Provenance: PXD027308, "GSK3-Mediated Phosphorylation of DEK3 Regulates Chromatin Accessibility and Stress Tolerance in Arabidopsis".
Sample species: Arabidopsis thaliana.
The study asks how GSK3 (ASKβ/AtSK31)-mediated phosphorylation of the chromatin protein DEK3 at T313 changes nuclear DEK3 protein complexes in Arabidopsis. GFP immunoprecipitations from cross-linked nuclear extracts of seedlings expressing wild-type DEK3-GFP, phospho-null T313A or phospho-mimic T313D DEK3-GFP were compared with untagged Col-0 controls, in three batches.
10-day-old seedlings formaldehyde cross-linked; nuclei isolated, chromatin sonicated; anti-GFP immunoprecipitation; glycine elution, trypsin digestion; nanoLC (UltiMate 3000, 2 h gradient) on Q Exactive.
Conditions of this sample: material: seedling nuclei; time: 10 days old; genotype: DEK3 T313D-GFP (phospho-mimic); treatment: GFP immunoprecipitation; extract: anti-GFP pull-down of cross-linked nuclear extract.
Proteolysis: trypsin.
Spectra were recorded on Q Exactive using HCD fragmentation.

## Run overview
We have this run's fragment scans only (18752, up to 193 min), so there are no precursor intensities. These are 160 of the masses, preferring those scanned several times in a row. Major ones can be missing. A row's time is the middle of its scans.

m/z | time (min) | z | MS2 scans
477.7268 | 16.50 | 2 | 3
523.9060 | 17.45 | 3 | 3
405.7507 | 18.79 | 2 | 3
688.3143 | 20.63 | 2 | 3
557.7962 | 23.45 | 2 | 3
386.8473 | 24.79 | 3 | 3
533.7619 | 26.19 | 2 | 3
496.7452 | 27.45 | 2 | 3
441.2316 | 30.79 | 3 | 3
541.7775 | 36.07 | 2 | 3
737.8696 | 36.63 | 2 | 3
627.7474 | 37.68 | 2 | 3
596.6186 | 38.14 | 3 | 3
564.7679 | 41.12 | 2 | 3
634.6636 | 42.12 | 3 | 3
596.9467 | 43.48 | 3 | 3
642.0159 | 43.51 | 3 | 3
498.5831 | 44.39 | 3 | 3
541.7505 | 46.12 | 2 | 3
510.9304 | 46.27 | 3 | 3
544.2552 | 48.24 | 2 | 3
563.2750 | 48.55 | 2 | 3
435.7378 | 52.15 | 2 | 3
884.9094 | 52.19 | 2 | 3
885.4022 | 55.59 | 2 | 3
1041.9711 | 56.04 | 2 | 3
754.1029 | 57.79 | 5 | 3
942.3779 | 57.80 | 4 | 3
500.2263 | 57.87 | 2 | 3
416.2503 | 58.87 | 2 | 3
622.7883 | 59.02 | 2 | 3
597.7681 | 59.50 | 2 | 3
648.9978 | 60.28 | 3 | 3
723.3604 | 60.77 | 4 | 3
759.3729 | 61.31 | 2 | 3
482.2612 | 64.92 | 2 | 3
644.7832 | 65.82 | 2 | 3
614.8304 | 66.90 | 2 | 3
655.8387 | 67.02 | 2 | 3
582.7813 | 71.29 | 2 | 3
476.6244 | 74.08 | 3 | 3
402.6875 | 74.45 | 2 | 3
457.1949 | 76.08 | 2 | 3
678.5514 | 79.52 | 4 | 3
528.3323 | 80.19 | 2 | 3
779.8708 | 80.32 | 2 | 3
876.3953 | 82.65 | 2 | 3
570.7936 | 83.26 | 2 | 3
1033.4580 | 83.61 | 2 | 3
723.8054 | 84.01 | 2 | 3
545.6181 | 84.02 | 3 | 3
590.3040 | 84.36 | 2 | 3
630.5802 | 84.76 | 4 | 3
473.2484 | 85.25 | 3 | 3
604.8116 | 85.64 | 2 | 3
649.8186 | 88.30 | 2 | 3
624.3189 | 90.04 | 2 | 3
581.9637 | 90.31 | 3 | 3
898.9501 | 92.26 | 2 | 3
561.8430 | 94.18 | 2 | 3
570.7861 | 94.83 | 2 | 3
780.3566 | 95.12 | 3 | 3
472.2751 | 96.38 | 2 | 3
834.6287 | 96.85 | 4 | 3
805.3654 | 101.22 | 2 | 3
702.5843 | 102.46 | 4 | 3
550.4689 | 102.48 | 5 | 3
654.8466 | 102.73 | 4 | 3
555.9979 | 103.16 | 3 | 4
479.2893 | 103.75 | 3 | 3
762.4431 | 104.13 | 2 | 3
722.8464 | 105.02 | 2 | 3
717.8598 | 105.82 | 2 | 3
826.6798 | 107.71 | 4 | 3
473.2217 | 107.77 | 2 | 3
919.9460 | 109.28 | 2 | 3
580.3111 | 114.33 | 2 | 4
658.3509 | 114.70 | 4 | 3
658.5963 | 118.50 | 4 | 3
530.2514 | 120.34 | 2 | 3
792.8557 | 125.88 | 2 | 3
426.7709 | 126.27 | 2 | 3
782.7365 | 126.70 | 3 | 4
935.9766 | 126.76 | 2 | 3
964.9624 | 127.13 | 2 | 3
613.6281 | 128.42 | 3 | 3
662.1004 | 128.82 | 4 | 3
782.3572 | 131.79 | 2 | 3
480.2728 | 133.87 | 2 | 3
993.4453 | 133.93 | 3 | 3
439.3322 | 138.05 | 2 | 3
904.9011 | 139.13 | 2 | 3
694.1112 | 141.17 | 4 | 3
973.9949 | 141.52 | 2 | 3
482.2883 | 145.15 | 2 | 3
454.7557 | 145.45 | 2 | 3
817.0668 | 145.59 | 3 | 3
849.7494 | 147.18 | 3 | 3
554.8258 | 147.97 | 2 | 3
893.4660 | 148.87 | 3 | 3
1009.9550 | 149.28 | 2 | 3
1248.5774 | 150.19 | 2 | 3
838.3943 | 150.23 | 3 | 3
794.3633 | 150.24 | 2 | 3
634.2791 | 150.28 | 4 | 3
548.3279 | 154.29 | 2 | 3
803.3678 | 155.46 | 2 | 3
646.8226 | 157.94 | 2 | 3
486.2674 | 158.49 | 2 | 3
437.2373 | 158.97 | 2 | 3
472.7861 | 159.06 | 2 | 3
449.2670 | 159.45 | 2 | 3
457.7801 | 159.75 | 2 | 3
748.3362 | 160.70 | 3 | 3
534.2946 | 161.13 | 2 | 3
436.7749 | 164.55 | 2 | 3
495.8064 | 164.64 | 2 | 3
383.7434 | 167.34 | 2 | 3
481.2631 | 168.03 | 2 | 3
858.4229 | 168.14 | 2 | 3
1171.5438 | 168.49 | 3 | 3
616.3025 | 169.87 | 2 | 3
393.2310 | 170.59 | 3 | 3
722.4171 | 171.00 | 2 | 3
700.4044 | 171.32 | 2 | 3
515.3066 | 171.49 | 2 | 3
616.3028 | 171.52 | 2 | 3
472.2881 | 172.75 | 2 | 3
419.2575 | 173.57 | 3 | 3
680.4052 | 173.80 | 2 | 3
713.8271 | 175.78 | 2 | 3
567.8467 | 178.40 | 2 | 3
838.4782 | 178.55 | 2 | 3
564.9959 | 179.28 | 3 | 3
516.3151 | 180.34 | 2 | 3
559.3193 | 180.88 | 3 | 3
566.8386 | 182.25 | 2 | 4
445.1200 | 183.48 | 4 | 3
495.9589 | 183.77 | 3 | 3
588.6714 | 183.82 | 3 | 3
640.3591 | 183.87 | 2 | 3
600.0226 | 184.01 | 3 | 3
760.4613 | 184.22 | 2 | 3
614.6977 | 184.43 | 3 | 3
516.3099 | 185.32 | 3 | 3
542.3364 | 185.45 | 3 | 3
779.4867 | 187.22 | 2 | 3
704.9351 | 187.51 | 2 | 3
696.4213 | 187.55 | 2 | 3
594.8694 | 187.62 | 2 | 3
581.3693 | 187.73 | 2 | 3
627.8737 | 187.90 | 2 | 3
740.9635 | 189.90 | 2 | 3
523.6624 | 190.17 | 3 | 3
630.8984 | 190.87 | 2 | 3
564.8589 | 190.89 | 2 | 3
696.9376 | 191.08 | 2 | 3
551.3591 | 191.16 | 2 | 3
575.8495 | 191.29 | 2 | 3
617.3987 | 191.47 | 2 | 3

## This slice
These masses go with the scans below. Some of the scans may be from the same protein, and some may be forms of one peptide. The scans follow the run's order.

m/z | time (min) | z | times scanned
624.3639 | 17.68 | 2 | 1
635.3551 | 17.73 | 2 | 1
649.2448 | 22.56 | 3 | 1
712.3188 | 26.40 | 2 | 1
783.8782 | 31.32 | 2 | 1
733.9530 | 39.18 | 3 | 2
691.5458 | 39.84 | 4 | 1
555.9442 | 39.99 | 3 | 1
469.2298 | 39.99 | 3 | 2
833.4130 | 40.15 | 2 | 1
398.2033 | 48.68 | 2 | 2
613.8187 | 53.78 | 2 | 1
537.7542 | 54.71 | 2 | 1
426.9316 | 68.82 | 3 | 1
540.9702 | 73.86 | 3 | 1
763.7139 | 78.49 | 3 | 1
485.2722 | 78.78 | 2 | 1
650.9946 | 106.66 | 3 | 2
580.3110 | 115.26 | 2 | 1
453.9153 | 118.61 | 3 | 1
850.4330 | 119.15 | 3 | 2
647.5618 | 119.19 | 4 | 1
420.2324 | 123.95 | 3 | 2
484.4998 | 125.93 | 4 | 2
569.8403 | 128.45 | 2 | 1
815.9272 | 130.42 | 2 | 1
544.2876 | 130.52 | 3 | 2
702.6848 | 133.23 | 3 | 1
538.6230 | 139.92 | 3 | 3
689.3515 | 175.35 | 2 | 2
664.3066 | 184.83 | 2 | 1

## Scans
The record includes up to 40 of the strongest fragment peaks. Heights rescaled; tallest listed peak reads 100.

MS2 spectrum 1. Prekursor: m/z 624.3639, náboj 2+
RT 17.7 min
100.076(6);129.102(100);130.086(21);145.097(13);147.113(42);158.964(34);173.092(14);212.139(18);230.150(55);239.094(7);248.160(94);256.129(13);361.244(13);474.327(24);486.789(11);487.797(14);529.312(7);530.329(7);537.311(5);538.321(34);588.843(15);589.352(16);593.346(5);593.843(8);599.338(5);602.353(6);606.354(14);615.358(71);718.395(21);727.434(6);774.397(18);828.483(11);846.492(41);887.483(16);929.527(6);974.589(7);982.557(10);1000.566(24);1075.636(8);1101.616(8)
Fragment ions: y1-H2O = 129.102, y1-NH3 = 130.086, a2 = 145.097, y1 = 147.113, b2 = 173.092, y2-H2O = 230.150, y2 = 248.160, b3-H2O = 256.129, y3 = 361.244, y4 = 474.327, y8^2+ = 487.797, y9-H2O^2+ = 529.312, b5 = 530.329, y9^2+ = 538.321, y10^2+ = 588.843, y5 = 589.352, precursor-H2O^2+ = 615.358, y6 = 718.395, b7 = 774.397, y7-H2O = 828.483, y7 = 846.492, b8 = 887.483, y8 = 974.589, b9-H2O = 982.557, b9 = 1000.566, y9 = 1075.636, b10 = 1101.616
ID: ATTKKEDIITK (99%)
Protein: DEK domain-containing chromatin-associated protein 3 (DEK3, Q9SUA1)

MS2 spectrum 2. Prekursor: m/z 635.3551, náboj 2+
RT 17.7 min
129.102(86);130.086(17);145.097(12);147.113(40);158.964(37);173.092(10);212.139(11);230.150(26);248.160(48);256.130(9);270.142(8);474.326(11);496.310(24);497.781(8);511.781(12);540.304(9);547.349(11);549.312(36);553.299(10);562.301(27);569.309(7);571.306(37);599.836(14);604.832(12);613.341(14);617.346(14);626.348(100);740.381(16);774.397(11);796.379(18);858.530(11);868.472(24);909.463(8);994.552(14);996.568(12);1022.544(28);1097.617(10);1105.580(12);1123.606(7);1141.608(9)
Against scan 1, this peptide measures about 21.98 Da heavier. Recurring here: that scan's b2, y1, y2 and y4. Moved by the same mass: scan 1's b7 to 796.379, b8 to 909.463, b9 to 1022.544, b10 to 1123.606, y6 to 740.381.
Fragment ions: y1-H2O = 129.102, y1-NH3 = 130.086, a2 = 145.097, y1 = 147.113, b2 = 173.092, y2-H2O = 230.150, y2 = 248.160, b3-H2O = 256.130, y4 = 474.326, b9^2+ = 511.781, y9-H2O^2+ = 540.304, y9^2+ = 549.312, b10-H2O^2+ = 553.299, b10^2+ = 562.301, y10^2+ = 599.836, precursor-H2O^2+ = 626.348, y6 = 740.381, b7 = 796.379, y7 = 868.472, b8 = 909.463, a9 = 994.552, y8 = 996.568, b9 = 1022.544, y9 = 1097.617, b10-H2O = 1105.580, b10 = 1123.606
ID: ATTKKEDIITK plus a sodium ion in place of a proton (+21.982 Da), site not determined (90%)
Protein: DEK domain-containing chromatin-associated protein 3 (DEK3, Q9SUA1)

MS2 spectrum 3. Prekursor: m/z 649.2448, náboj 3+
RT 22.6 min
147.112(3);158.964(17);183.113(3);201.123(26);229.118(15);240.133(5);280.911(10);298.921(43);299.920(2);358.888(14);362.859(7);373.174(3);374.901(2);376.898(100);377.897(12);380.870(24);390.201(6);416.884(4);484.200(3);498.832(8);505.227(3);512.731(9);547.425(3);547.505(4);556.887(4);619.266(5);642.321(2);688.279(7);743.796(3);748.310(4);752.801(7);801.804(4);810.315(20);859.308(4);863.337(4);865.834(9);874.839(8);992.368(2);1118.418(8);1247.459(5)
Fragment ions: y1 = 147.112, a2 = 201.123, b2 = 229.118, y3-NH3 = 373.174, y3 = 390.201, y4 = 505.227, y5 = 619.266, y12-H3PO4^2+ = 688.279, y6 = 748.310, y13-H3PO4^2+ = 752.801, y13^2+ = 801.804, y14-H3PO4^2+ = 810.315, y14^2+ = 859.308, y7 = 863.337, y15-H3PO4^2+ = 874.839, y8 = 992.368, y10-H3PO4 = 1118.418, y11-H3PO4 = 1247.459
ID: VEDEKEGS[+79.9663]EDENDNEK (95%)
Protein: DEK domain-containing chromatin-associated protein 3 (DEK3, Q9SUA1)

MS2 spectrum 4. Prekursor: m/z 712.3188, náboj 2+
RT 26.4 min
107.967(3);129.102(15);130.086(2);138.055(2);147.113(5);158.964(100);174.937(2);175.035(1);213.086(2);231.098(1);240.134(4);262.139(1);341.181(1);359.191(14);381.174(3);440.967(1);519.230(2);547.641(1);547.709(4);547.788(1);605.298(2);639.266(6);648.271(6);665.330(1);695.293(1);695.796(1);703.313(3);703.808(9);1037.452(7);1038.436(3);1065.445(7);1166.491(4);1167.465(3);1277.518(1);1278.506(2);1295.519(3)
Fragment ions: y1-H2O = 129.102, y1-NH3 = 130.086, y1 = 147.113, b2-H2O = 240.134, y2 = 262.139, y3-H2O = 341.181, y3 = 359.191, y9^2+ = 519.230, b11^2+ = 639.266, y11^2+ = 648.271, precursor-H2O^2+ = 703.313, precursor-NH3^2+ = 703.808, y9 = 1037.452, b9 = 1065.445, y10 = 1166.491, b11 = 1277.518, y11-NH3 = 1278.506
ID: KEEENENGIPDK with a sodium ion in place of a proton (+21.982 Da); the site is not settled (90%)
Protein: DEK domain-containing chromatin-associated protein 3 (DEK3, Q9SUA1)

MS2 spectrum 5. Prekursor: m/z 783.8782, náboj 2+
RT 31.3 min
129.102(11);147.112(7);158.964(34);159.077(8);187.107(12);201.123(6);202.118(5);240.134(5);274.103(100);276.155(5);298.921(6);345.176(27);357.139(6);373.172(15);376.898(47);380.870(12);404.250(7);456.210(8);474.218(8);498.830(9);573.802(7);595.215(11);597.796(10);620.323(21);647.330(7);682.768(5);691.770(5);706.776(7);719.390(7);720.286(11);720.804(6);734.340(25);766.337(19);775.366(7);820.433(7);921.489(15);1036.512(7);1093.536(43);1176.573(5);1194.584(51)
Fragment ions: y1-H2O = 129.102, y1 = 147.112, b2 = 159.077, internal VS = 187.107, internal VT = 201.123, b3 = 274.103, y2 = 276.155, a4 = 345.176, b4 = 373.172, y3 = 404.250, b5-H2O = 456.210, b5 = 474.218, y11^2+ = 597.796, y5 = 620.323, y12^2+ = 647.330, y6 = 719.390, precursor-NH3^2+ = 775.366, y7 = 820.433, y8 = 921.489, y9 = 1036.512, y10 = 1093.536, y11-H2O = 1176.573, y11 = 1194.584
ID: TGDVTGDTTVSEKEK (99%)
Protein: DEK domain-containing chromatin-associated protein 3 (DEK3, Q9SUA1)

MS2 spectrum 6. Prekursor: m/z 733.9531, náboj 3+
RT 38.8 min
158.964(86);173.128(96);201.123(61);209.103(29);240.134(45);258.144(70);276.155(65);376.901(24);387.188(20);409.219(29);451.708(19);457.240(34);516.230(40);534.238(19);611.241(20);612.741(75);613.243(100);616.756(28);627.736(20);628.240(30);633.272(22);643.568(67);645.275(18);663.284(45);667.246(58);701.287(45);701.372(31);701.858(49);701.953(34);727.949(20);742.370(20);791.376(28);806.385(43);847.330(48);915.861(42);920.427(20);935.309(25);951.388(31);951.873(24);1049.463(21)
Fragment ions: a2 = 173.128, b2 = 201.123, internal AH = 209.103, y2-H2O = 258.144, y2 = 276.155, y3-H2O = 387.188, b4 = 409.219, y7-H2O^2+ = 451.708, y4-H2O = 516.230, y4 = 534.238, y10^2+ = 633.272, y15^3+ = 643.568, y5-H2O = 645.275, y5 = 663.284, y16^3+ = 667.246, precursor-H3PO4^3+ = 701.287, precursor-H2O^3+ = 727.949, y6 = 791.376, y14-H3PO4^2+ = 847.330, y15-H3PO4^2+ = 915.861, y7 = 920.427, b8 = 935.309, y16-H3PO4^2+ = 951.388, y8 = 1049.463
ID: SLAHS[+79.9663]DDESEEEKEEEEK (95%)
Protein: DEK domain-containing chromatin-associated protein 3 (DEK3, Q9SUA1)

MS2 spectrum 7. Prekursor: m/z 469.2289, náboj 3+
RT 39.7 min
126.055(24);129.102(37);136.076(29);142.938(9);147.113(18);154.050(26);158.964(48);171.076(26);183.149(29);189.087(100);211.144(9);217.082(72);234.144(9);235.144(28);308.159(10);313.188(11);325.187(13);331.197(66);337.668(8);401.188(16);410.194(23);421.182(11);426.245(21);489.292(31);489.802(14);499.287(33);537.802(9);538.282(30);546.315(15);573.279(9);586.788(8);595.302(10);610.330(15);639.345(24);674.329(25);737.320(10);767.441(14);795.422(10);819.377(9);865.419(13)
Fragment ions: y1-H2O = 129.102, y1 = 147.113, internal PI-CO = 183.149, a2 = 189.087, internal PI = 211.144, b2 = 217.082, y2 = 234.144, y3-H2O = 313.188, internal NPI = 325.187, y3 = 331.197, y10-H3PO4^2+ = 489.292, y5 = 499.287, y10^2+ = 538.282, y11-H3PO4^2+ = 546.315, y11-NH3^2+ = 586.788, y11^2+ = 595.302, y7-H3PO4 = 639.345, internal PIKAS[+79.9663]P = 674.329, y7 = 737.320, y8-H3PO4 = 767.441, y8 = 865.419
ID: SENPIKAS[+79.9663]PAPSK (95%)
Protein: DEK domain-containing chromatin-associated protein 3 (DEK3, Q9SUA1)

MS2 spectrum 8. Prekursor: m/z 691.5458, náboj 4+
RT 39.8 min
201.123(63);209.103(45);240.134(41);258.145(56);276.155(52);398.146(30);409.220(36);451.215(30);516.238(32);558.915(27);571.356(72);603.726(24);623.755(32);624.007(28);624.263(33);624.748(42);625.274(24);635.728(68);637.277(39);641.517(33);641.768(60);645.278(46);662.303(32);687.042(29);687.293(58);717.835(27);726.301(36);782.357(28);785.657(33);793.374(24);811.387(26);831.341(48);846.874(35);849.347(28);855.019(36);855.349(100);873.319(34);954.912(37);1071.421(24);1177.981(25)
Compared with scan 6, the neutral mass is about 563.32 Da heavier. Recurring here: scan 6's b2, b4 and y2. Moved by the same mass, divided by the ion's charge: that scan's y15^3+ to 831.341 (y20^3+ here), y16^3+ to 855.019 (y21^3+ here).
Fragment ions: b2 = 201.123, internal AH = 209.103, y2-H2O = 258.145, y2 = 276.155, b4 = 409.220, y7-H2O^2+ = 451.215, y20^4+ = 623.755, y20^4+ isotope = 624.007, y20^4+ 2nd isotope = 624.263, y21^4+ = 641.517, y21^4+ isotope = 641.768, y5-NH3 = 645.278, y5 = 662.303, precursor-H2O^4+ = 687.042, precursor-NH3^4+ = 687.293, y11^2+ = 717.835, b7 = 726.301, y12^2+ = 782.357, y19^3+ = 785.657, y20^3+ = 831.341, y13^2+ = 846.874, b15-H2O^2+ = 849.347, y21^3+ = 855.019, b8 = 855.349, y15^2+ = 954.912, b10 = 1071.421, y19^2+ = 1177.981
ID: SLAHSDDESEEEKEEEEKQEEEK (90%)
Protein: DEK domain-containing chromatin-associated protein 3 (DEK3, Q9SUA1)

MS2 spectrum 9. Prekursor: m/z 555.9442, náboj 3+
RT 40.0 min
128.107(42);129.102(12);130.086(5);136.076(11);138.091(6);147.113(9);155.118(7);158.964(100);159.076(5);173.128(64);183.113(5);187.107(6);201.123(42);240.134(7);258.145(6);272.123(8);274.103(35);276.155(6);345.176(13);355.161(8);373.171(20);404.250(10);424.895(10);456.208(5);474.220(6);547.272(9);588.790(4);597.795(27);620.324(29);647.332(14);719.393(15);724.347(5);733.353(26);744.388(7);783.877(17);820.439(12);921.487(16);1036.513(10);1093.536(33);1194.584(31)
Relative to scan 5, this peptide measures about 99.07 Da heavier. The peaks in common include that scan's y6, y7, y8, y9, y10, y11, y11^2+ and y12^2+. Moved by the same mass: scan 5's b2 to 258.145 (b3 here), b3 to 373.171 (b4 here).
Fragment ions: y1-H2O = 129.102, y1-NH3 = 130.086, y1 = 147.113, internal TG = 159.076, a2 = 173.128, b2-H2O = 183.113, internal VS = 187.107, b2 = 201.123, b3-H2O = 240.134, b3 = 258.145, internal GDV = 272.123, internal TGD = 274.103, y2 = 276.155, a4 = 345.176, b4-H2O = 355.161, b4 = 373.171, y3 = 404.250, internal SEKE = 474.220, y10^2+ = 547.272, y11-H2O^2+ = 588.790, y11^2+ = 597.795, y5 = 620.324, y12^2+ = 647.332, y6 = 719.393, y14-H2O^2+ = 724.347, y14^2+ = 733.353, y15^2+ = 783.877, y7 = 820.439, y8 = 921.487, y9 = 1036.513, y10 = 1093.536, y11 = 1194.584
ID: VTGDVTGDTTVSEKEK (99%)
Protein: DEK domain-containing chromatin-associated protein 3 (DEK3, Q9SUA1)

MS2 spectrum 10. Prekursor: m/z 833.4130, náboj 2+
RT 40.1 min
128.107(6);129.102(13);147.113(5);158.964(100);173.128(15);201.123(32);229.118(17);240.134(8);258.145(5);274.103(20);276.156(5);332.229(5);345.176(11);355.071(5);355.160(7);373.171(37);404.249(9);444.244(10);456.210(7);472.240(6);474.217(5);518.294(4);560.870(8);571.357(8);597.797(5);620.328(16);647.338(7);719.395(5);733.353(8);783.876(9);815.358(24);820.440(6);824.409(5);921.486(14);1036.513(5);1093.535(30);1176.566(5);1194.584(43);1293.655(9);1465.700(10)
The same neutral mass as scan 9, in a different charge state and at about the same time. Shared peaks include scan 9's y7, y8, y9, y10, y11, y11^2+, y14^2+ and y15^2+.
Fragment ions: y1-H2O = 129.102, y1 = 147.113, a2 = 173.128, b2 = 201.123, b3-H2O = 240.134, b3 = 258.145, internal TGD = 274.103, y2 = 276.156, a4 = 345.176, b4-H2O = 355.160, b4 = 373.171, y3 = 404.249, a5 = 444.244, b5 = 472.240, internal SEKE = 474.217, y11^2+ = 597.797, y5 = 620.328, y6 = 719.395, y14^2+ = 733.353, y15^2+ = 783.876, y7 = 820.440, precursor-H2O^2+ = 824.409, y8 = 921.486, y9 = 1036.513, y10 = 1093.535, y11-H2O = 1176.566, y11 = 1194.584, y12 = 1293.655, y14 = 1465.700
ID: VTGDVTGDTTVSEKEK (99%)
Protein: DEK domain-containing chromatin-associated protein 3 (DEK3, Q9SUA1)

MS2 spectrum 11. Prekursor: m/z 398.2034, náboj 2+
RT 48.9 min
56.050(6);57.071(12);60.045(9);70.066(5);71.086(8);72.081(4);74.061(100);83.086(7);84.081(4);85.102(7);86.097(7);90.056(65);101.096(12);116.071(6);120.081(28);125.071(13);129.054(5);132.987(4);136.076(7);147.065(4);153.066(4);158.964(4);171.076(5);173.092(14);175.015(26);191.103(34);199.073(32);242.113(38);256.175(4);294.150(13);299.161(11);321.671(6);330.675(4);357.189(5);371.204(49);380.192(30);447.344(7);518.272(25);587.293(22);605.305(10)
Fragment ions: imm. S = 60.045, imm. V = 72.081, imm. T = 74.061, y1 = 90.056, imm. F = 120.081, y2-H2O = 173.092, y2 = 191.103, b2 = 256.175, b5-H2O^2+ = 294.150, b3 = 371.204, b4 = 518.272, b5-H2O = 587.293, b5 = 605.305
ID: RVDFSTA (95%)
Protein: DEK domain-containing chromatin-associated protein 3 (DEK3, Q9SUA1)

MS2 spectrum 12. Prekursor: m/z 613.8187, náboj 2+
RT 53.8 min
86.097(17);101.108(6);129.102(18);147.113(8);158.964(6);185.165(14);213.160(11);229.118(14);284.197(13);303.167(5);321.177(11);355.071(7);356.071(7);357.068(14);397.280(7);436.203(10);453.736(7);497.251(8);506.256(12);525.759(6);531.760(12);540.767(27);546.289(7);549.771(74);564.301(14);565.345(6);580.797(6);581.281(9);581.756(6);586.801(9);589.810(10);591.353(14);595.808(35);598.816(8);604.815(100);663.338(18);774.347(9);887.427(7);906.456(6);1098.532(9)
Fragment ions: imm. L/I = 86.097, imm. K = 101.108, y1-H2O = 129.102, y1 = 147.113, a2 = 185.165, b2 = 213.160, b3 = 284.197, y3-H2O = 303.167, y3 = 321.177, b4 = 397.280, y4 = 436.203, b8^2+ = 453.736, b9^2+ = 497.251, b10-H2O^2+ = 531.760, b10^2+ = 540.767, y5-H2O = 546.289, y5 = 564.301, precursor-H2O^2+ = 604.815, b6 = 663.338, b8 = 906.456
ID: LVALIDKDSSK with a calcium ion in place of two protons (+37.947 Da); the site is not settled (90%)
Protein: DEK domain-containing chromatin-associated protein 3 (DEK3, Q9SUA1)

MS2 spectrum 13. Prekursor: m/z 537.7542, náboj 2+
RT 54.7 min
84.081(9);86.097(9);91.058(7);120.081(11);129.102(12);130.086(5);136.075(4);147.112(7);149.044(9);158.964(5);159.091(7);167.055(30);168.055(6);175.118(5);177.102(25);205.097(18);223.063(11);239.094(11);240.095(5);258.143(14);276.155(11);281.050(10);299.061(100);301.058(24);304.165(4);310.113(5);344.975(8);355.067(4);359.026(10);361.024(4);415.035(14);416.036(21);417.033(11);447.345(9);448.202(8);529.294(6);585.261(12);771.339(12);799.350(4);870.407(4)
Fragment ions: imm. K-NH3 = 84.081, imm. F = 120.081, y1-H2O = 129.102, y1-NH3 = 130.086, y1 = 147.112, imm. W = 159.091, a2 = 177.102, b2 = 205.097, y2-H2O = 258.143, y2 = 276.155, b3 = 304.165, internal HGD = 310.113, y4 = 448.202, y5 = 585.261, y6 = 771.339, b7 = 799.350, y7 = 870.407
ID: GFVWHGDEK (99%)
Protein: DEK domain-containing chromatin-associated protein 3 (DEK3, Q9SUA1)

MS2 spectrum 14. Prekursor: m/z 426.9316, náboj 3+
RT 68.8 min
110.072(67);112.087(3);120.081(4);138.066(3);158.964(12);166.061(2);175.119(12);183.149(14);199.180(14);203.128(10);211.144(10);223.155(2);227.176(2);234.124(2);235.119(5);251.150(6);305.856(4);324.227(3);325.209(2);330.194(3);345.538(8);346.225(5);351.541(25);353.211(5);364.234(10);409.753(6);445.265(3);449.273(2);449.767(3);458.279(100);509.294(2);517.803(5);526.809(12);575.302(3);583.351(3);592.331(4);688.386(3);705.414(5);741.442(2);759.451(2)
Fragment ions: imm. H = 110.072, imm. R-NH3 = 112.087, imm. F = 120.081, y1 = 175.119, internal PI-CO = 183.149, a2 = 199.180, internal PI = 211.144, internal LH-CO = 223.155, b2 = 227.176, internal HP = 235.119, internal LH = 251.150, y8^3+ = 305.856, internal PIL = 324.227, b3-H2O = 346.225, y9^3+ = 351.541, y6^2+ = 353.211, b3 = 364.234, y7^2+ = 409.753, y4 = 445.265, y8-NH3^2+ = 449.767, y8^2+ = 458.279, y9^2+ = 526.809, y5-NH3 = 575.302, y10^2+ = 583.351, y5 = 592.331, y6-NH3 = 688.386, y6 = 705.414
ID: LLHPILFGGRR (99%)
Protein: DEK domain-containing chromatin-associated protein 3 (DEK3, Q9SUA1)

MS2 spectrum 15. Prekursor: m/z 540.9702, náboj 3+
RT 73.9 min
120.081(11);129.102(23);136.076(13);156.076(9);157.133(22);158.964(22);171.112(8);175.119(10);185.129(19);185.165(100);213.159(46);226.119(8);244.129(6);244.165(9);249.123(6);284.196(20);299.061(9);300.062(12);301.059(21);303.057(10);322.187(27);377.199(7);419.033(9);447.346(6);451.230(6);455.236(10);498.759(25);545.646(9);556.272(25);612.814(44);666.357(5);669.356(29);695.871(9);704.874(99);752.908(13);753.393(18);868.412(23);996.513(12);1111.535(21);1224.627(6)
Fragment ions: imm. F = 120.081, internal AL-CO = 157.133, internal VA = 171.112, y1 = 175.119, internal AL = 185.129, a2 = 185.165, b2 = 213.159, y3^2+ = 226.119, internal DK = 244.129, b3 = 284.196, y2 = 322.187, y6^2+ = 377.199, y3 = 451.230, y8^2+ = 498.759, y9^2+ = 556.272, y10^2+ = 612.814, y5 = 666.357, y11^2+ = 669.356, y12-H2O^2+ = 695.871, y12^2+ = 704.874, y6 = 753.393, y7 = 868.412, y8 = 996.513, y9 = 1111.535, y10 = 1224.627
ID: LVALIDKDSSKEFR (99%)
Protein: DEK domain-containing chromatin-associated protein 3 (DEK3, Q9SUA1)

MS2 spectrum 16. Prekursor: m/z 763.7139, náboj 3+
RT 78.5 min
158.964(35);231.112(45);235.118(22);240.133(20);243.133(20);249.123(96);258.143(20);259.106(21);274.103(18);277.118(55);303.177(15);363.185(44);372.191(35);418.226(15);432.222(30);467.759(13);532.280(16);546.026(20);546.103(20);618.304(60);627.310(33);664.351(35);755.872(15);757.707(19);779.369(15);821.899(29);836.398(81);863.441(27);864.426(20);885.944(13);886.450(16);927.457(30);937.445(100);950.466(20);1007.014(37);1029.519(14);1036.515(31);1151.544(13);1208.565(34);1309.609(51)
Fragment ions: internal PH = 235.118, internal LE = 243.133, a2 = 249.123, y2-H2O = 258.143, b2-H2O = 259.106, internal TGD = 274.103, b2 = 277.118, y3 = 363.185, b3-H2O = 372.191, b7-H2O^2+ = 432.222, b9-H2O^2+ = 532.280, b11-H2O^2+ = 618.304, b11^2+ = 627.310, y6 = 664.351, b14^2+ = 755.872, precursor-H2O^3+ = 757.707, y7 = 779.369, y16^2+ = 821.899, y8 = 836.398, b7-H2O = 863.441, b7-NH3 = 864.426, y17^2+ = 885.944, y17^2+ isotope = 886.450, y9 = 937.445, y18^2+ = 950.466, y19^2+ = 1007.014, y10 = 1036.515, y11 = 1151.544, y12 = 1208.565, y13 = 1309.609
ID: EFLEKPHVTGDVTGDTTVSEK (99%)
Protein: DEK domain-containing chromatin-associated protein 3 (DEK3, Q9SUA1)

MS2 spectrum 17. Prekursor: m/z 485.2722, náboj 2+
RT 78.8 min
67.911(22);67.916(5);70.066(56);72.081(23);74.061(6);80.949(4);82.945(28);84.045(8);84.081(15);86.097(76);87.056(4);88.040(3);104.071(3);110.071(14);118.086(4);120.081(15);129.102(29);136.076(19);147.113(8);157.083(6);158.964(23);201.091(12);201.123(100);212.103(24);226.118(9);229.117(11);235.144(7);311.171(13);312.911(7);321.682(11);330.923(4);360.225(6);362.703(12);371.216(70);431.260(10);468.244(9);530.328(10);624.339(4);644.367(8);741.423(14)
Fragment ions: imm. P = 70.066, imm. V = 72.081, imm. K-NH3 = 84.081, imm. L/I = 86.097, imm. N = 87.056, a1 = 88.040, y1 = 118.086, a2 = 201.123, internal PN = 212.103, b2 = 229.117, internal PNV = 311.171, y3 = 360.225, y7-NH3^2+ = 362.703, y7^2+ = 371.216, y4 = 431.260, y5 = 530.328, y6 = 644.367, y7 = 741.423
ID: DIPNVANKV (99%)
Protein: DEK domain-containing chromatin-associated protein 3 (DEK3, Q9SUA1)

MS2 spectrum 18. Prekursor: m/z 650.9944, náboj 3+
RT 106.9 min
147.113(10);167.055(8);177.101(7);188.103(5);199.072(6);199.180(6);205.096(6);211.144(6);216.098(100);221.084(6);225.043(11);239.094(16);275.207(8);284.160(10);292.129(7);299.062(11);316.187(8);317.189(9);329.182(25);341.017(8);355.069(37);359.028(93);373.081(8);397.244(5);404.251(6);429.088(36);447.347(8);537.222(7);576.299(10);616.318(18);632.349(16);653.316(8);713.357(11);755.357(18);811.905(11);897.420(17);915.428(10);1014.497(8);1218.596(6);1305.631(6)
Fragment ions: y1 = 147.113, internal GF-CO = 177.101, a2 = 188.103, b2-NH3 = 199.072, internal GF = 205.096, b2 = 216.098, y2 = 275.207, internal GFS = 292.129, b3 = 329.182, y3 = 404.251, y5 = 576.299, y11^2+ = 653.316, y6 = 713.357, y13^2+ = 755.357, y14^2+ = 811.905, y7-H2O = 897.420, y7 = 915.428, y8 = 1014.497, y10 = 1218.596, y11 = 1305.631
ID: TNILGFSGFVW[+15.9949]HGDEKK (90%)
Protein: DEK domain-containing chromatin-associated protein 3 (DEK3, Q9SUA1)

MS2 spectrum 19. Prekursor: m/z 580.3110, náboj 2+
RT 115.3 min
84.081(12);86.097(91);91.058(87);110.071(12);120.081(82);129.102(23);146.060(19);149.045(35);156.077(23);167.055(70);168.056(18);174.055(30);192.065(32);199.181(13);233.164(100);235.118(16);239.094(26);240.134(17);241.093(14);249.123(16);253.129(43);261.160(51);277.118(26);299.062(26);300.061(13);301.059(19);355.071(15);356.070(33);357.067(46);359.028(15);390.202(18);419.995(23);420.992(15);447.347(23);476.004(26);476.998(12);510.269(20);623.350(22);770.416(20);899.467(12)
Fragment ions: imm. K-NH3 = 84.081, imm. L/I = 86.097, imm. H = 110.071, imm. F = 120.081, y1 = 156.077, a2 = 233.164, y2-H2O = 235.118, internal FE-CO = 249.123, y2 = 253.129, b2 = 261.160, internal FE = 277.118, b3 = 390.202, y4 = 510.269, y5 = 623.350, y6 = 770.416, y7 = 899.467
ID: LFEFLEKPH (99%)
Protein: DEK domain-containing chromatin-associated protein 3 (DEK3, Q9SUA1)

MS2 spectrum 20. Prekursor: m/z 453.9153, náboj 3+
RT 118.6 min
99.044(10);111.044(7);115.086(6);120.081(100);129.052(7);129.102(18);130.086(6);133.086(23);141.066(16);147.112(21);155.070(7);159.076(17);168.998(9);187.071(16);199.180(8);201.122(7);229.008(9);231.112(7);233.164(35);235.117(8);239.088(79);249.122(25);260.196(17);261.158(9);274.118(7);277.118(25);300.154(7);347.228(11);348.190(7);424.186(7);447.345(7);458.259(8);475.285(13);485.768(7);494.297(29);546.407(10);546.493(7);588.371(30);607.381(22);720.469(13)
Fragment ions: imm. F = 120.081, y2-H2O = 201.122, a2 = 233.164, b2 = 261.158, internal FEF = 424.186, y8^2+ = 485.768
ID: LFEFLEKPHVT (30%); SADVAGRVESQLK (30%)
The evidence is split between these peptides.
Protein: DEK domain-containing chromatin-associated protein 3 (DEK3, Q9SUA1), if the peptide is right

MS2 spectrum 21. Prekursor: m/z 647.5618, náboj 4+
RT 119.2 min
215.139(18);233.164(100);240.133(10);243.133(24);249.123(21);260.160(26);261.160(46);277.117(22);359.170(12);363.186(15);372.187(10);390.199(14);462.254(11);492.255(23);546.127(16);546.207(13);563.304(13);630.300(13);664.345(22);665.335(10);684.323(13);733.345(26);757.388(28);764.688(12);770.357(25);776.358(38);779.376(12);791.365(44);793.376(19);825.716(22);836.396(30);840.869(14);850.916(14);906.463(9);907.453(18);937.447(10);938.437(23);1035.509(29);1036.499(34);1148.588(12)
Compared with scan 16, this peptide measures about 298.10 Da heavier. The peaks in common include that scan's y3, y6, y7, y8 and y9. Shifted by that mass, divided by the ion's charge: that scan's b11^2+ to 776.358 (b13^2+ here).
Fragment ions: internal LE-CO = 215.139, a2 = 233.164, internal LE = 243.133, internal FE-CO = 249.123, b2 = 261.160, internal FE = 277.117, y3 = 363.186, b3-H2O = 372.187, b3 = 390.199, y4 = 462.254, internal EKPH = 492.255, y5 = 563.304, y6 = 664.345, y19^3+ = 684.323, y20^3+ = 733.345, b13^2+ = 776.358, y7 = 779.376, y8 = 836.396, y16^2+ = 840.869, y9 = 937.447
ID: LFEFLEKPHVTGDVTGDTTVSEK and a calcium ion in place of two protons (+37.947 Da), position not fixed by the fragments (90%)
Protein: DEK domain-containing chromatin-associated protein 3 (DEK3, Q9SUA1)

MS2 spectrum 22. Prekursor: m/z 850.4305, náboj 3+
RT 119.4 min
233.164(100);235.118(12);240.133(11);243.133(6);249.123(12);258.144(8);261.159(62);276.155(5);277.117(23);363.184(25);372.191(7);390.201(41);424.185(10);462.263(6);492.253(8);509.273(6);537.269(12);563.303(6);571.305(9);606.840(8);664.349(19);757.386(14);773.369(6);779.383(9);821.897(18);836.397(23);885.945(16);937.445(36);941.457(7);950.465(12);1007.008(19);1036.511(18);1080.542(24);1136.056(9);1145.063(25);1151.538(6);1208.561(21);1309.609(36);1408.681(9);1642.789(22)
Relative to scan 21, this peptide measures about 37.95 Da lighter. Recurring here: scan 21's b2, b3, y3, y5, y6, y8 and y9. Shifted by that mass, divided by the ion's charge: scan 21's b13^2+ to 757.386, y16^2+ to 821.897.
Fragment ions: a2 = 233.164, internal PH = 235.118, internal LE = 243.133, internal FE-CO = 249.123, y2-H2O = 258.144, b2 = 261.159, y2 = 276.155, internal FE = 277.117, y3 = 363.184, b3-H2O = 372.191, b3 = 390.201, internal FEF = 424.185, internal EKPH = 492.253, a4 = 509.273, b4 = 537.269, y5 = 563.303, b9^2+ = 571.305, y6 = 664.349, b13^2+ = 757.386, y15^2+ = 773.369, y16^2+ = 821.897, y8 = 836.397, y9 = 937.445, y18-H2O^2+ = 941.457, y18^2+ = 950.465, y19^2+ = 1007.008, y10 = 1036.511, y20^2+ = 1080.542, y21-H2O^2+ = 1136.056, y21^2+ = 1145.063, y11 = 1151.538, y12 = 1208.561, y13 = 1309.609, y14 = 1408.681, y16 = 1642.789
ID: LFEFLEKPHVTGDVTGDTTVSEK (99%)
Protein: DEK domain-containing chromatin-associated protein 3 (DEK3, Q9SUA1)

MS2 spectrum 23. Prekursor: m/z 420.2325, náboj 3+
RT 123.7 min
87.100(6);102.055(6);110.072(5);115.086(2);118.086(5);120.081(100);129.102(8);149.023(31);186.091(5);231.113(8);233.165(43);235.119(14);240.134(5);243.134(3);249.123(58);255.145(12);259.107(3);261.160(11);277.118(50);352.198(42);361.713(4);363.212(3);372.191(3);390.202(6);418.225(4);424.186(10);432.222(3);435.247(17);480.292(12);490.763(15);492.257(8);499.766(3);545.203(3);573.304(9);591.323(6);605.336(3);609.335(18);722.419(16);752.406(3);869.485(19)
Against scan 19, this peptide measures about 99.07 Da heavier. Recurring here: that scan's b2 and b3. Shifted by that mass: scan 19's y1 to 255.145 (y2 here), y2 to 352.198 (y3 here), y4 to 609.335 (y5 here), y5 to 722.419 (y6 here), y6 to 869.485 (y7 here).
Fragment ions: imm. E = 102.055, imm. H = 110.072, y1 = 118.086, imm. F = 120.081, a2 = 233.165, internal PH = 235.119, internal LE = 243.134, internal FE-CO = 249.123, y2 = 255.145, internal FE-H2O = 259.107, b2 = 261.160, internal FE = 277.118, y3 = 352.198, y6^2+ = 361.713, internal KPH = 363.212, b3-H2O = 372.191, b3 = 390.202, internal FEF = 424.186, y7^2+ = 435.247, y4 = 480.292, y8-H2O^2+ = 490.763, internal EKPH = 492.257, y8^2+ = 499.766, y9^2+ = 573.304, y5-H2O = 591.323, y5 = 609.335, y6 = 722.419, y7 = 869.485
ID: LFEFLEKPHV (99%)
Protein: DEK domain-containing chromatin-associated protein 3 (DEK3, Q9SUA1)

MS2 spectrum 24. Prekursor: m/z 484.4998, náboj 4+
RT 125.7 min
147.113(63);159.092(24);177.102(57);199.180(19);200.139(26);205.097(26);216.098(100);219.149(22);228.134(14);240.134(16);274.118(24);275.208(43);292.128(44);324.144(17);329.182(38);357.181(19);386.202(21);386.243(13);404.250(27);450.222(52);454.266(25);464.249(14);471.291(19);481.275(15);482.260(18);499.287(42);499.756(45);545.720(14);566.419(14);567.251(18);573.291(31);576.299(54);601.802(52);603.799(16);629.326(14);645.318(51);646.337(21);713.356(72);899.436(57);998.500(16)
Compared with scan 18, this peptide measures about 15.99 Da lighter. Recurring here: that scan's b2, b3, y1, y2, y3, y5 and y6. Moved by the same mass, divided by the ion's charge: scan 18's y7 to 899.436, y8 to 998.500, y11^2+ to 645.318.
Fragment ions: y1 = 147.113, imm. W = 159.092, internal GF-CO = 177.102, internal NI-CO = 200.139, internal GF = 205.097, b2 = 216.098, internal NI = 228.134, internal GFS-H2O = 274.118, y2 = 275.208, internal GFS = 292.128, internal WH = 324.144, b3 = 329.182, y6^2+ = 357.181, y3-H2O = 386.243, y3 = 404.250, y7^2+ = 450.222, a5 = 471.291, b5-H2O = 481.275, b5-NH3 = 482.260, b5 = 499.287, y8^2+ = 499.756, y9^2+ = 573.291, y5 = 576.299, y10^2+ = 601.802, b6-NH3 = 629.326, y11^2+ = 645.318, y6 = 713.356, y7 = 899.436, y8 = 998.500
ID: TNILGFSGFVWHGDEKK (99%)
Protein: DEK domain-containing chromatin-associated protein 3 (DEK3, Q9SUA1)

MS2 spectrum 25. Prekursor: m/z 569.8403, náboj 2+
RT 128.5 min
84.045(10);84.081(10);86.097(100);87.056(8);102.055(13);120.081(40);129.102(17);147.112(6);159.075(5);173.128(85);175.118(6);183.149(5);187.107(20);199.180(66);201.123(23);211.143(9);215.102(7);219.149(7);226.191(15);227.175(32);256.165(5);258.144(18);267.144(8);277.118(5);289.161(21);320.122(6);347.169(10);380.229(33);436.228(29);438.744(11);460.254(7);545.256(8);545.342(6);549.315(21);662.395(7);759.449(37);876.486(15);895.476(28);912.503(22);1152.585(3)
Fragment ions: imm. L/I = 86.097, imm. F = 120.081, y1 = 175.118, internal PI-CO = 183.149, a2 = 199.180, internal PI = 211.143, b2 = 227.175, internal LH[+15.9949] = 267.144, y3 = 289.161, b3 = 380.229, y4 = 436.228, y5 = 549.315, y6 = 662.395, y7 = 759.449, y8-NH3 = 895.476, y8 = 912.503
ID: LLH[+15.9949]PILFGGR (90%)
Protein: DEK domain-containing chromatin-associated protein 3 (DEK3, Q9SUA1)

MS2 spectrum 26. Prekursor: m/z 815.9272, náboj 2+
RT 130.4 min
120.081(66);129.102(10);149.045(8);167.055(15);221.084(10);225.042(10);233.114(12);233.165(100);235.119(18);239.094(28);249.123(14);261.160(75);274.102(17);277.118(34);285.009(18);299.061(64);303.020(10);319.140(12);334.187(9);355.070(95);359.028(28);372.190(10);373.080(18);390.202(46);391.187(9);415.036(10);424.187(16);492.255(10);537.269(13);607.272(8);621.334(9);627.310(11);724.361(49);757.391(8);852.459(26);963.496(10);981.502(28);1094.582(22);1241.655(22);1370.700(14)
Relative to scan 23, this peptide measures about 372.16 Da heavier. Recurring here: that scan's b2 and b3. Shifted by that mass: scan 23's y2 to 627.310 (y6 here), y3 to 724.361 (y7 here), y4 to 852.459 (y8 here), y5 to 981.502 (y9 here), y6 to 1094.582 (y10 here).
Fragment ions: imm. F = 120.081, y2 = 233.114, a2 = 233.165, internal PH = 235.119, internal FE-CO = 249.123, b2 = 261.160, internal TGD = 274.102, internal FE = 277.118, internal PHV = 334.187, b3-H2O = 372.190, b3 = 390.202, y4 = 391.187, internal FEF = 424.187, internal EKPH = 492.255, b4 = 537.269, y11^2+ = 621.334, y6 = 627.310, y7 = 724.361, b13^2+ = 757.391, y8 = 852.459, y9-H2O = 963.496, y9 = 981.502, y10 = 1094.582, y11 = 1241.655, y12 = 1370.700
ID: LFEFLEKPHVTGDV (99%)
Protein: DEK domain-containing chromatin-associated protein 3 (DEK3, Q9SUA1)

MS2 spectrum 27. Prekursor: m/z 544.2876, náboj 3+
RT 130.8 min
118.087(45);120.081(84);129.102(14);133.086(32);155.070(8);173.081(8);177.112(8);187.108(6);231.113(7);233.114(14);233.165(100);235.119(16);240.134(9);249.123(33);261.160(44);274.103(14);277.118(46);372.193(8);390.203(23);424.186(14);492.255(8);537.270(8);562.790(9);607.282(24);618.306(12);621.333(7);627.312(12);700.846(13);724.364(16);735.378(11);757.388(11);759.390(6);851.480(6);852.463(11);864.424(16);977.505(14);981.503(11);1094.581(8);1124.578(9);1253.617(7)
Same neutral mass as scan 26, at another charge and at about the same time. The peaks in common include scan 26's b13^2+, y2, y6, y7, y8, y9, y10 and y11^2+.
Fragment ions: y1 = 118.087, imm. F = 120.081, y2 = 233.114, a2 = 233.165, internal PH = 235.119, internal FE-CO = 249.123, b2 = 261.160, internal TGD = 274.103, internal FE = 277.118, b3-H2O = 372.193, b3 = 390.203, internal FEF = 424.186, internal EKPH = 492.255, b4 = 537.270, b9-NH3^2+ = 562.790, internal PHVTGD = 607.282, y11^2+ = 621.333, y6 = 627.312, y7 = 724.364, b13^2+ = 757.388, y13^2+ = 759.390, y8 = 852.463, y9 = 981.503, y10 = 1094.581, b9-NH3 = 1124.578
ID: LFEFLEKPHVTGDV (99%)
Protein: DEK domain-containing chromatin-associated protein 3 (DEK3, Q9SUA1)

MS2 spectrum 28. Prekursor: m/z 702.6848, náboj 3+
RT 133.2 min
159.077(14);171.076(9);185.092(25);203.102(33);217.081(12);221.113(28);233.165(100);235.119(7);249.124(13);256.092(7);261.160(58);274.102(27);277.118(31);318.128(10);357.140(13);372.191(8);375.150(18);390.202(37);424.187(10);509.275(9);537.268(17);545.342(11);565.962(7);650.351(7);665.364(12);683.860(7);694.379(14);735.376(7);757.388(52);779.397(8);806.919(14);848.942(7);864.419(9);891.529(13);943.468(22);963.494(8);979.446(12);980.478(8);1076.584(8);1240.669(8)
Compared with scan 22, this peptide measures about 443.24 Da lighter. Shared peaks include that scan's b2, b3, b4 and b13^2+. Moved by the same mass: that scan's y6 to 221.113 (y2 here).
Fragment ions: internal TG = 159.077, y2-H2O = 203.102, internal DT = 217.081, y2 = 221.113, a2 = 233.165, internal PH = 235.119, internal FE-CO = 249.124, internal TGD-H2O = 256.092, b2 = 261.160, internal TGD = 274.102, internal FE = 277.118, y3-H2O = 318.128, b3-H2O = 372.191, y4-H2O = 375.150, b3 = 390.202, internal FEF = 424.187, a4 = 509.275, b4 = 537.268, b5 = 650.351, b13^2+ = 757.388, b6 = 779.397, b14^2+ = 806.919, b17^2+ = 943.468, b10 = 1240.669
ID: LFEFLEKPHVTGDVTGDTT (99%)
Protein: DEK domain-containing chromatin-associated protein 3 (DEK3, Q9SUA1)

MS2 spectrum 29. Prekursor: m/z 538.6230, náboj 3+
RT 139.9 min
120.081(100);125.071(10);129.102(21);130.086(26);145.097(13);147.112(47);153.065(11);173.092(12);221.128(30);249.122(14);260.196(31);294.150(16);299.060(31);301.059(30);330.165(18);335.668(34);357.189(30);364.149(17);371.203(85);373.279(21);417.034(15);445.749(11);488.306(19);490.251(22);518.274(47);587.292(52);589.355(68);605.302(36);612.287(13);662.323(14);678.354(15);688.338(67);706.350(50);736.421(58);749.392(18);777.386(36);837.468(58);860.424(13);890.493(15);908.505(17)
Compared with scan 11, the neutral mass is about 818.45 Da heavier. Recurring here: that scan's b3, b4 and b5. Shifted by that mass: scan 11's y1 to 908.505 (y8 here).
Fragment ions: b2-NH3^2+ = 120.081, y1-H2O = 129.102, y1-NH3 = 130.086, internal TA-CO = 145.097, y1 = 147.112, internal TA = 173.092, internal TF-CO = 221.128, internal TF = 249.122, y2 = 260.196, b5-H2O^2+ = 294.150, internal TDI = 330.165, internal FTD = 364.149, b3 = 371.203, y3 = 373.279, y8-H2O^2+ = 445.749, y4 = 488.306, b4 = 518.274, b5-H2O = 587.292, y5 = 589.355, b5 = 605.302, b11-H2O^2+ = 612.287, a6 = 678.354, b6-H2O = 688.338, b6 = 706.350, y6 = 736.421, a7 = 749.392, b7 = 777.386, y7 = 837.468, b8-H2O = 860.424, y8-H2O = 890.493, y8 = 908.505
ID: RVDFSTATFTDILK (99%)
Protein: DEK domain-containing chromatin-associated protein 3 (DEK3, Q9SUA1)

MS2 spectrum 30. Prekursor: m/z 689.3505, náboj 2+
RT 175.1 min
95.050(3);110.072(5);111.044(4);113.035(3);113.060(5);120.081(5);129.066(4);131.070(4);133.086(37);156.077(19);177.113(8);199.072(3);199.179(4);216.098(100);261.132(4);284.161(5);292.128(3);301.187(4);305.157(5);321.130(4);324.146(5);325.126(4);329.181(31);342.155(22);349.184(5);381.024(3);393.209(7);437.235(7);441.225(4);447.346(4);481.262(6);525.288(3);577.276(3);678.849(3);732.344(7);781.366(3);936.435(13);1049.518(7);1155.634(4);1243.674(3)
Against scan 24, the neutral mass is about 557.28 Da lighter. The peaks in common include scan 24's b2 and b3. Moved by the same mass: that scan's y6 to 156.077 (y1 here), y7 to 342.155 (y2 here), y8 to 441.225 (y3 here).
Fragment ions: imm. H = 110.072, imm. F = 120.081, y1 = 156.077, b2-NH3 = 199.072, b2 = 216.098, internal GFS = 292.128, a3 = 301.187, y2-H2O = 324.146, b3 = 329.181, y2 = 342.155, y3 = 441.225, y6 = 732.344, y8 = 936.435, y9 = 1049.518
ID: TNILGFSGFVWH (99%)
Protein: DEK domain-containing chromatin-associated protein 3 (DEK3, Q9SUA1)

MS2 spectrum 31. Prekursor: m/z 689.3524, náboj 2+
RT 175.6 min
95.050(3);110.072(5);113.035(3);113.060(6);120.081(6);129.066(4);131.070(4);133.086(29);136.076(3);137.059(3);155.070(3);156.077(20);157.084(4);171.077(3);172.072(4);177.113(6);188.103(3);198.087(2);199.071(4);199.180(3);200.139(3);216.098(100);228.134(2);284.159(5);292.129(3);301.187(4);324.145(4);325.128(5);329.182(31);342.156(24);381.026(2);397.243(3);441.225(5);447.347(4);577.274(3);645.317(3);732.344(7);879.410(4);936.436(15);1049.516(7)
Same precursor as scan 30. Shared peaks include that scan's b2, b3, y1, y2, y3, y6, y8 and y9.
Fragment ions: imm. H = 110.072, imm. F = 120.081, y1 = 156.077, a2 = 188.103, b2-H2O = 198.087, b2-NH3 = 199.071, internal NI-CO = 200.139, b2 = 216.098, internal NI = 228.134, internal GFS = 292.129, a3 = 301.187, y2-H2O = 324.145, b3 = 329.182, y2 = 342.156, y3 = 441.225, y5 = 645.317, y6 = 732.344, y7 = 879.410, y8 = 936.436, y9 = 1049.516
ID: TNILGFSGFVWH (99%)
Protein: DEK domain-containing chromatin-associated protein 3 (DEK3, Q9SUA1)

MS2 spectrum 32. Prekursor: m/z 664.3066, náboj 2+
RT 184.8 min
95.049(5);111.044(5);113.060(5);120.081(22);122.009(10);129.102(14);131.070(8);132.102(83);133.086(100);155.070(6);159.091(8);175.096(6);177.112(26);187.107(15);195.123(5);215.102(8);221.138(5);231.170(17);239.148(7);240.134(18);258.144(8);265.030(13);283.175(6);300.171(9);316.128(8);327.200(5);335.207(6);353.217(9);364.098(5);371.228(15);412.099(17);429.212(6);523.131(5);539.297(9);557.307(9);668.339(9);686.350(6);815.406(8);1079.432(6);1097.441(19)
Fragment ions: imm. F = 120.081, y1 = 132.102, imm. W = 159.091, internal DV-CO = 187.107, internal DV = 215.102, y2 = 231.170, b2-H2O = 240.134, b2 = 258.144, internal C[+45.9877]D = 265.030, internal LW = 300.171, internal WE = 316.128, b3-H2O = 353.217, internal C[+45.9877]DV = 364.098, b3 = 371.228, internal FC[+45.9877]D = 412.099, internal LWE = 429.212, b4-H2O = 539.297, b4 = 557.307, b5-H2O = 668.339, b5 = 686.350, b6-H2O = 815.406, b8-H2O = 1079.432, b8 = 1097.441
ID: EKLWEFC[+45.9877]DVL (90%)
Protein: DEK domain-containing chromatin-associated protein 3 (DEK3, Q9SUA1)

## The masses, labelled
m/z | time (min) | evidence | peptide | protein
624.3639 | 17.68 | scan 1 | ATTKKEDIITK | DEK3
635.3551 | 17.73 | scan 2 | ATTKKEDIITK with a sodium ion in place of a proton (+21.982 Da) (unlocalised) | DEK3
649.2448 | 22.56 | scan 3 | VEDEKEGS[+79.9663]EDENDNEK | DEK3
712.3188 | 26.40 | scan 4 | KEEENENGIPDK plus a sodium ion in place of a proton (+21.982 Da), site not determined | DEK3
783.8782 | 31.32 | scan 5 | TGDVTGDTTVSEKEK | DEK3
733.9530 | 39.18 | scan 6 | SLAHS[+79.9663]DDESEEEKEEEEK | DEK3
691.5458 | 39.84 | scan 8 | SLAHSDDESEEEKEEEEKQEEEK | DEK3
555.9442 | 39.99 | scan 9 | VTGDVTGDTTVSEKEK | DEK3
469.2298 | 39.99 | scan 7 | SENPIKAS[+79.9663]PAPSK | DEK3
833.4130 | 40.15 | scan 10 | VTGDVTGDTTVSEKEK | DEK3
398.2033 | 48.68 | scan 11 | RVDFSTA | DEK3
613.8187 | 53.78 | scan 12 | LVALIDKDSSK, carrying a calcium ion in place of two protons (+37.947 Da) at an undetermined site | DEK3
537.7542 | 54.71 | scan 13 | GFVWHGDEK | DEK3
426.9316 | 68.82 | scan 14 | LLHPILFGGRR | DEK3
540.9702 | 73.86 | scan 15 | LVALIDKDSSKEFR | DEK3
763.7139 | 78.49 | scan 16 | EFLEKPHVTGDVTGDTTVSEK | DEK3
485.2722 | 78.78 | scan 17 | DIPNVANKV | DEK3
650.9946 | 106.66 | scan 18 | TNILGFSGFVW[+15.9949]HGDEKK | DEK3
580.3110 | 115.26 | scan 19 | LFEFLEKPH | DEK3
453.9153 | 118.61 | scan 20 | LFEFLEKPHVT (only a guess) | DEK3, if the peptide is right
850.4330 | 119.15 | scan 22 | LFEFLEKPHVTGDVTGDTTVSEK | DEK3
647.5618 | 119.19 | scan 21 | LFEFLEKPHVTGDVTGDTTVSEK + a calcium ion in place of two protons (+37.947 Da) (site open) | DEK3
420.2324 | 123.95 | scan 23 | LFEFLEKPHV | DEK3
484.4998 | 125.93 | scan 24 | TNILGFSGFVWHGDEKK | DEK3
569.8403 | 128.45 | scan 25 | LLH[+15.9949]PILFGGR | DEK3
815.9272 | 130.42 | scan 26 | LFEFLEKPHVTGDV | DEK3
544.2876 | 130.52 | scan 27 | LFEFLEKPHVTGDV | DEK3
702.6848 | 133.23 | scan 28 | LFEFLEKPHVTGDVTGDTT | DEK3
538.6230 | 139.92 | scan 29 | RVDFSTATFTDILK | DEK3
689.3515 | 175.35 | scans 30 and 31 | TNILGFSGFVWH | DEK3
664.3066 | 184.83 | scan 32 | EKLWEFC[+45.9877]DVL | DEK3

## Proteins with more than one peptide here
- Scans 1, 2, 3, 4, 5, 6, 7, 8, 9, 10, 11, 12, 13, 14, 15, 16, 17, 18, 19, 21, 22, 23, 24, 25, 26, 27, 28, 29, 30, 31 and 32: 25 peptides of DEK domain-containing chromatin-associated protein 3 (DEK3, Q9SUA1). These scans cover residues 240-255, 329-342, 353-361, 372-382, 390-406, 421-430, 437-472, 515-537, 545-556, 647-659 and 692-705 of its 763 residues. Scan 20 may belong here too.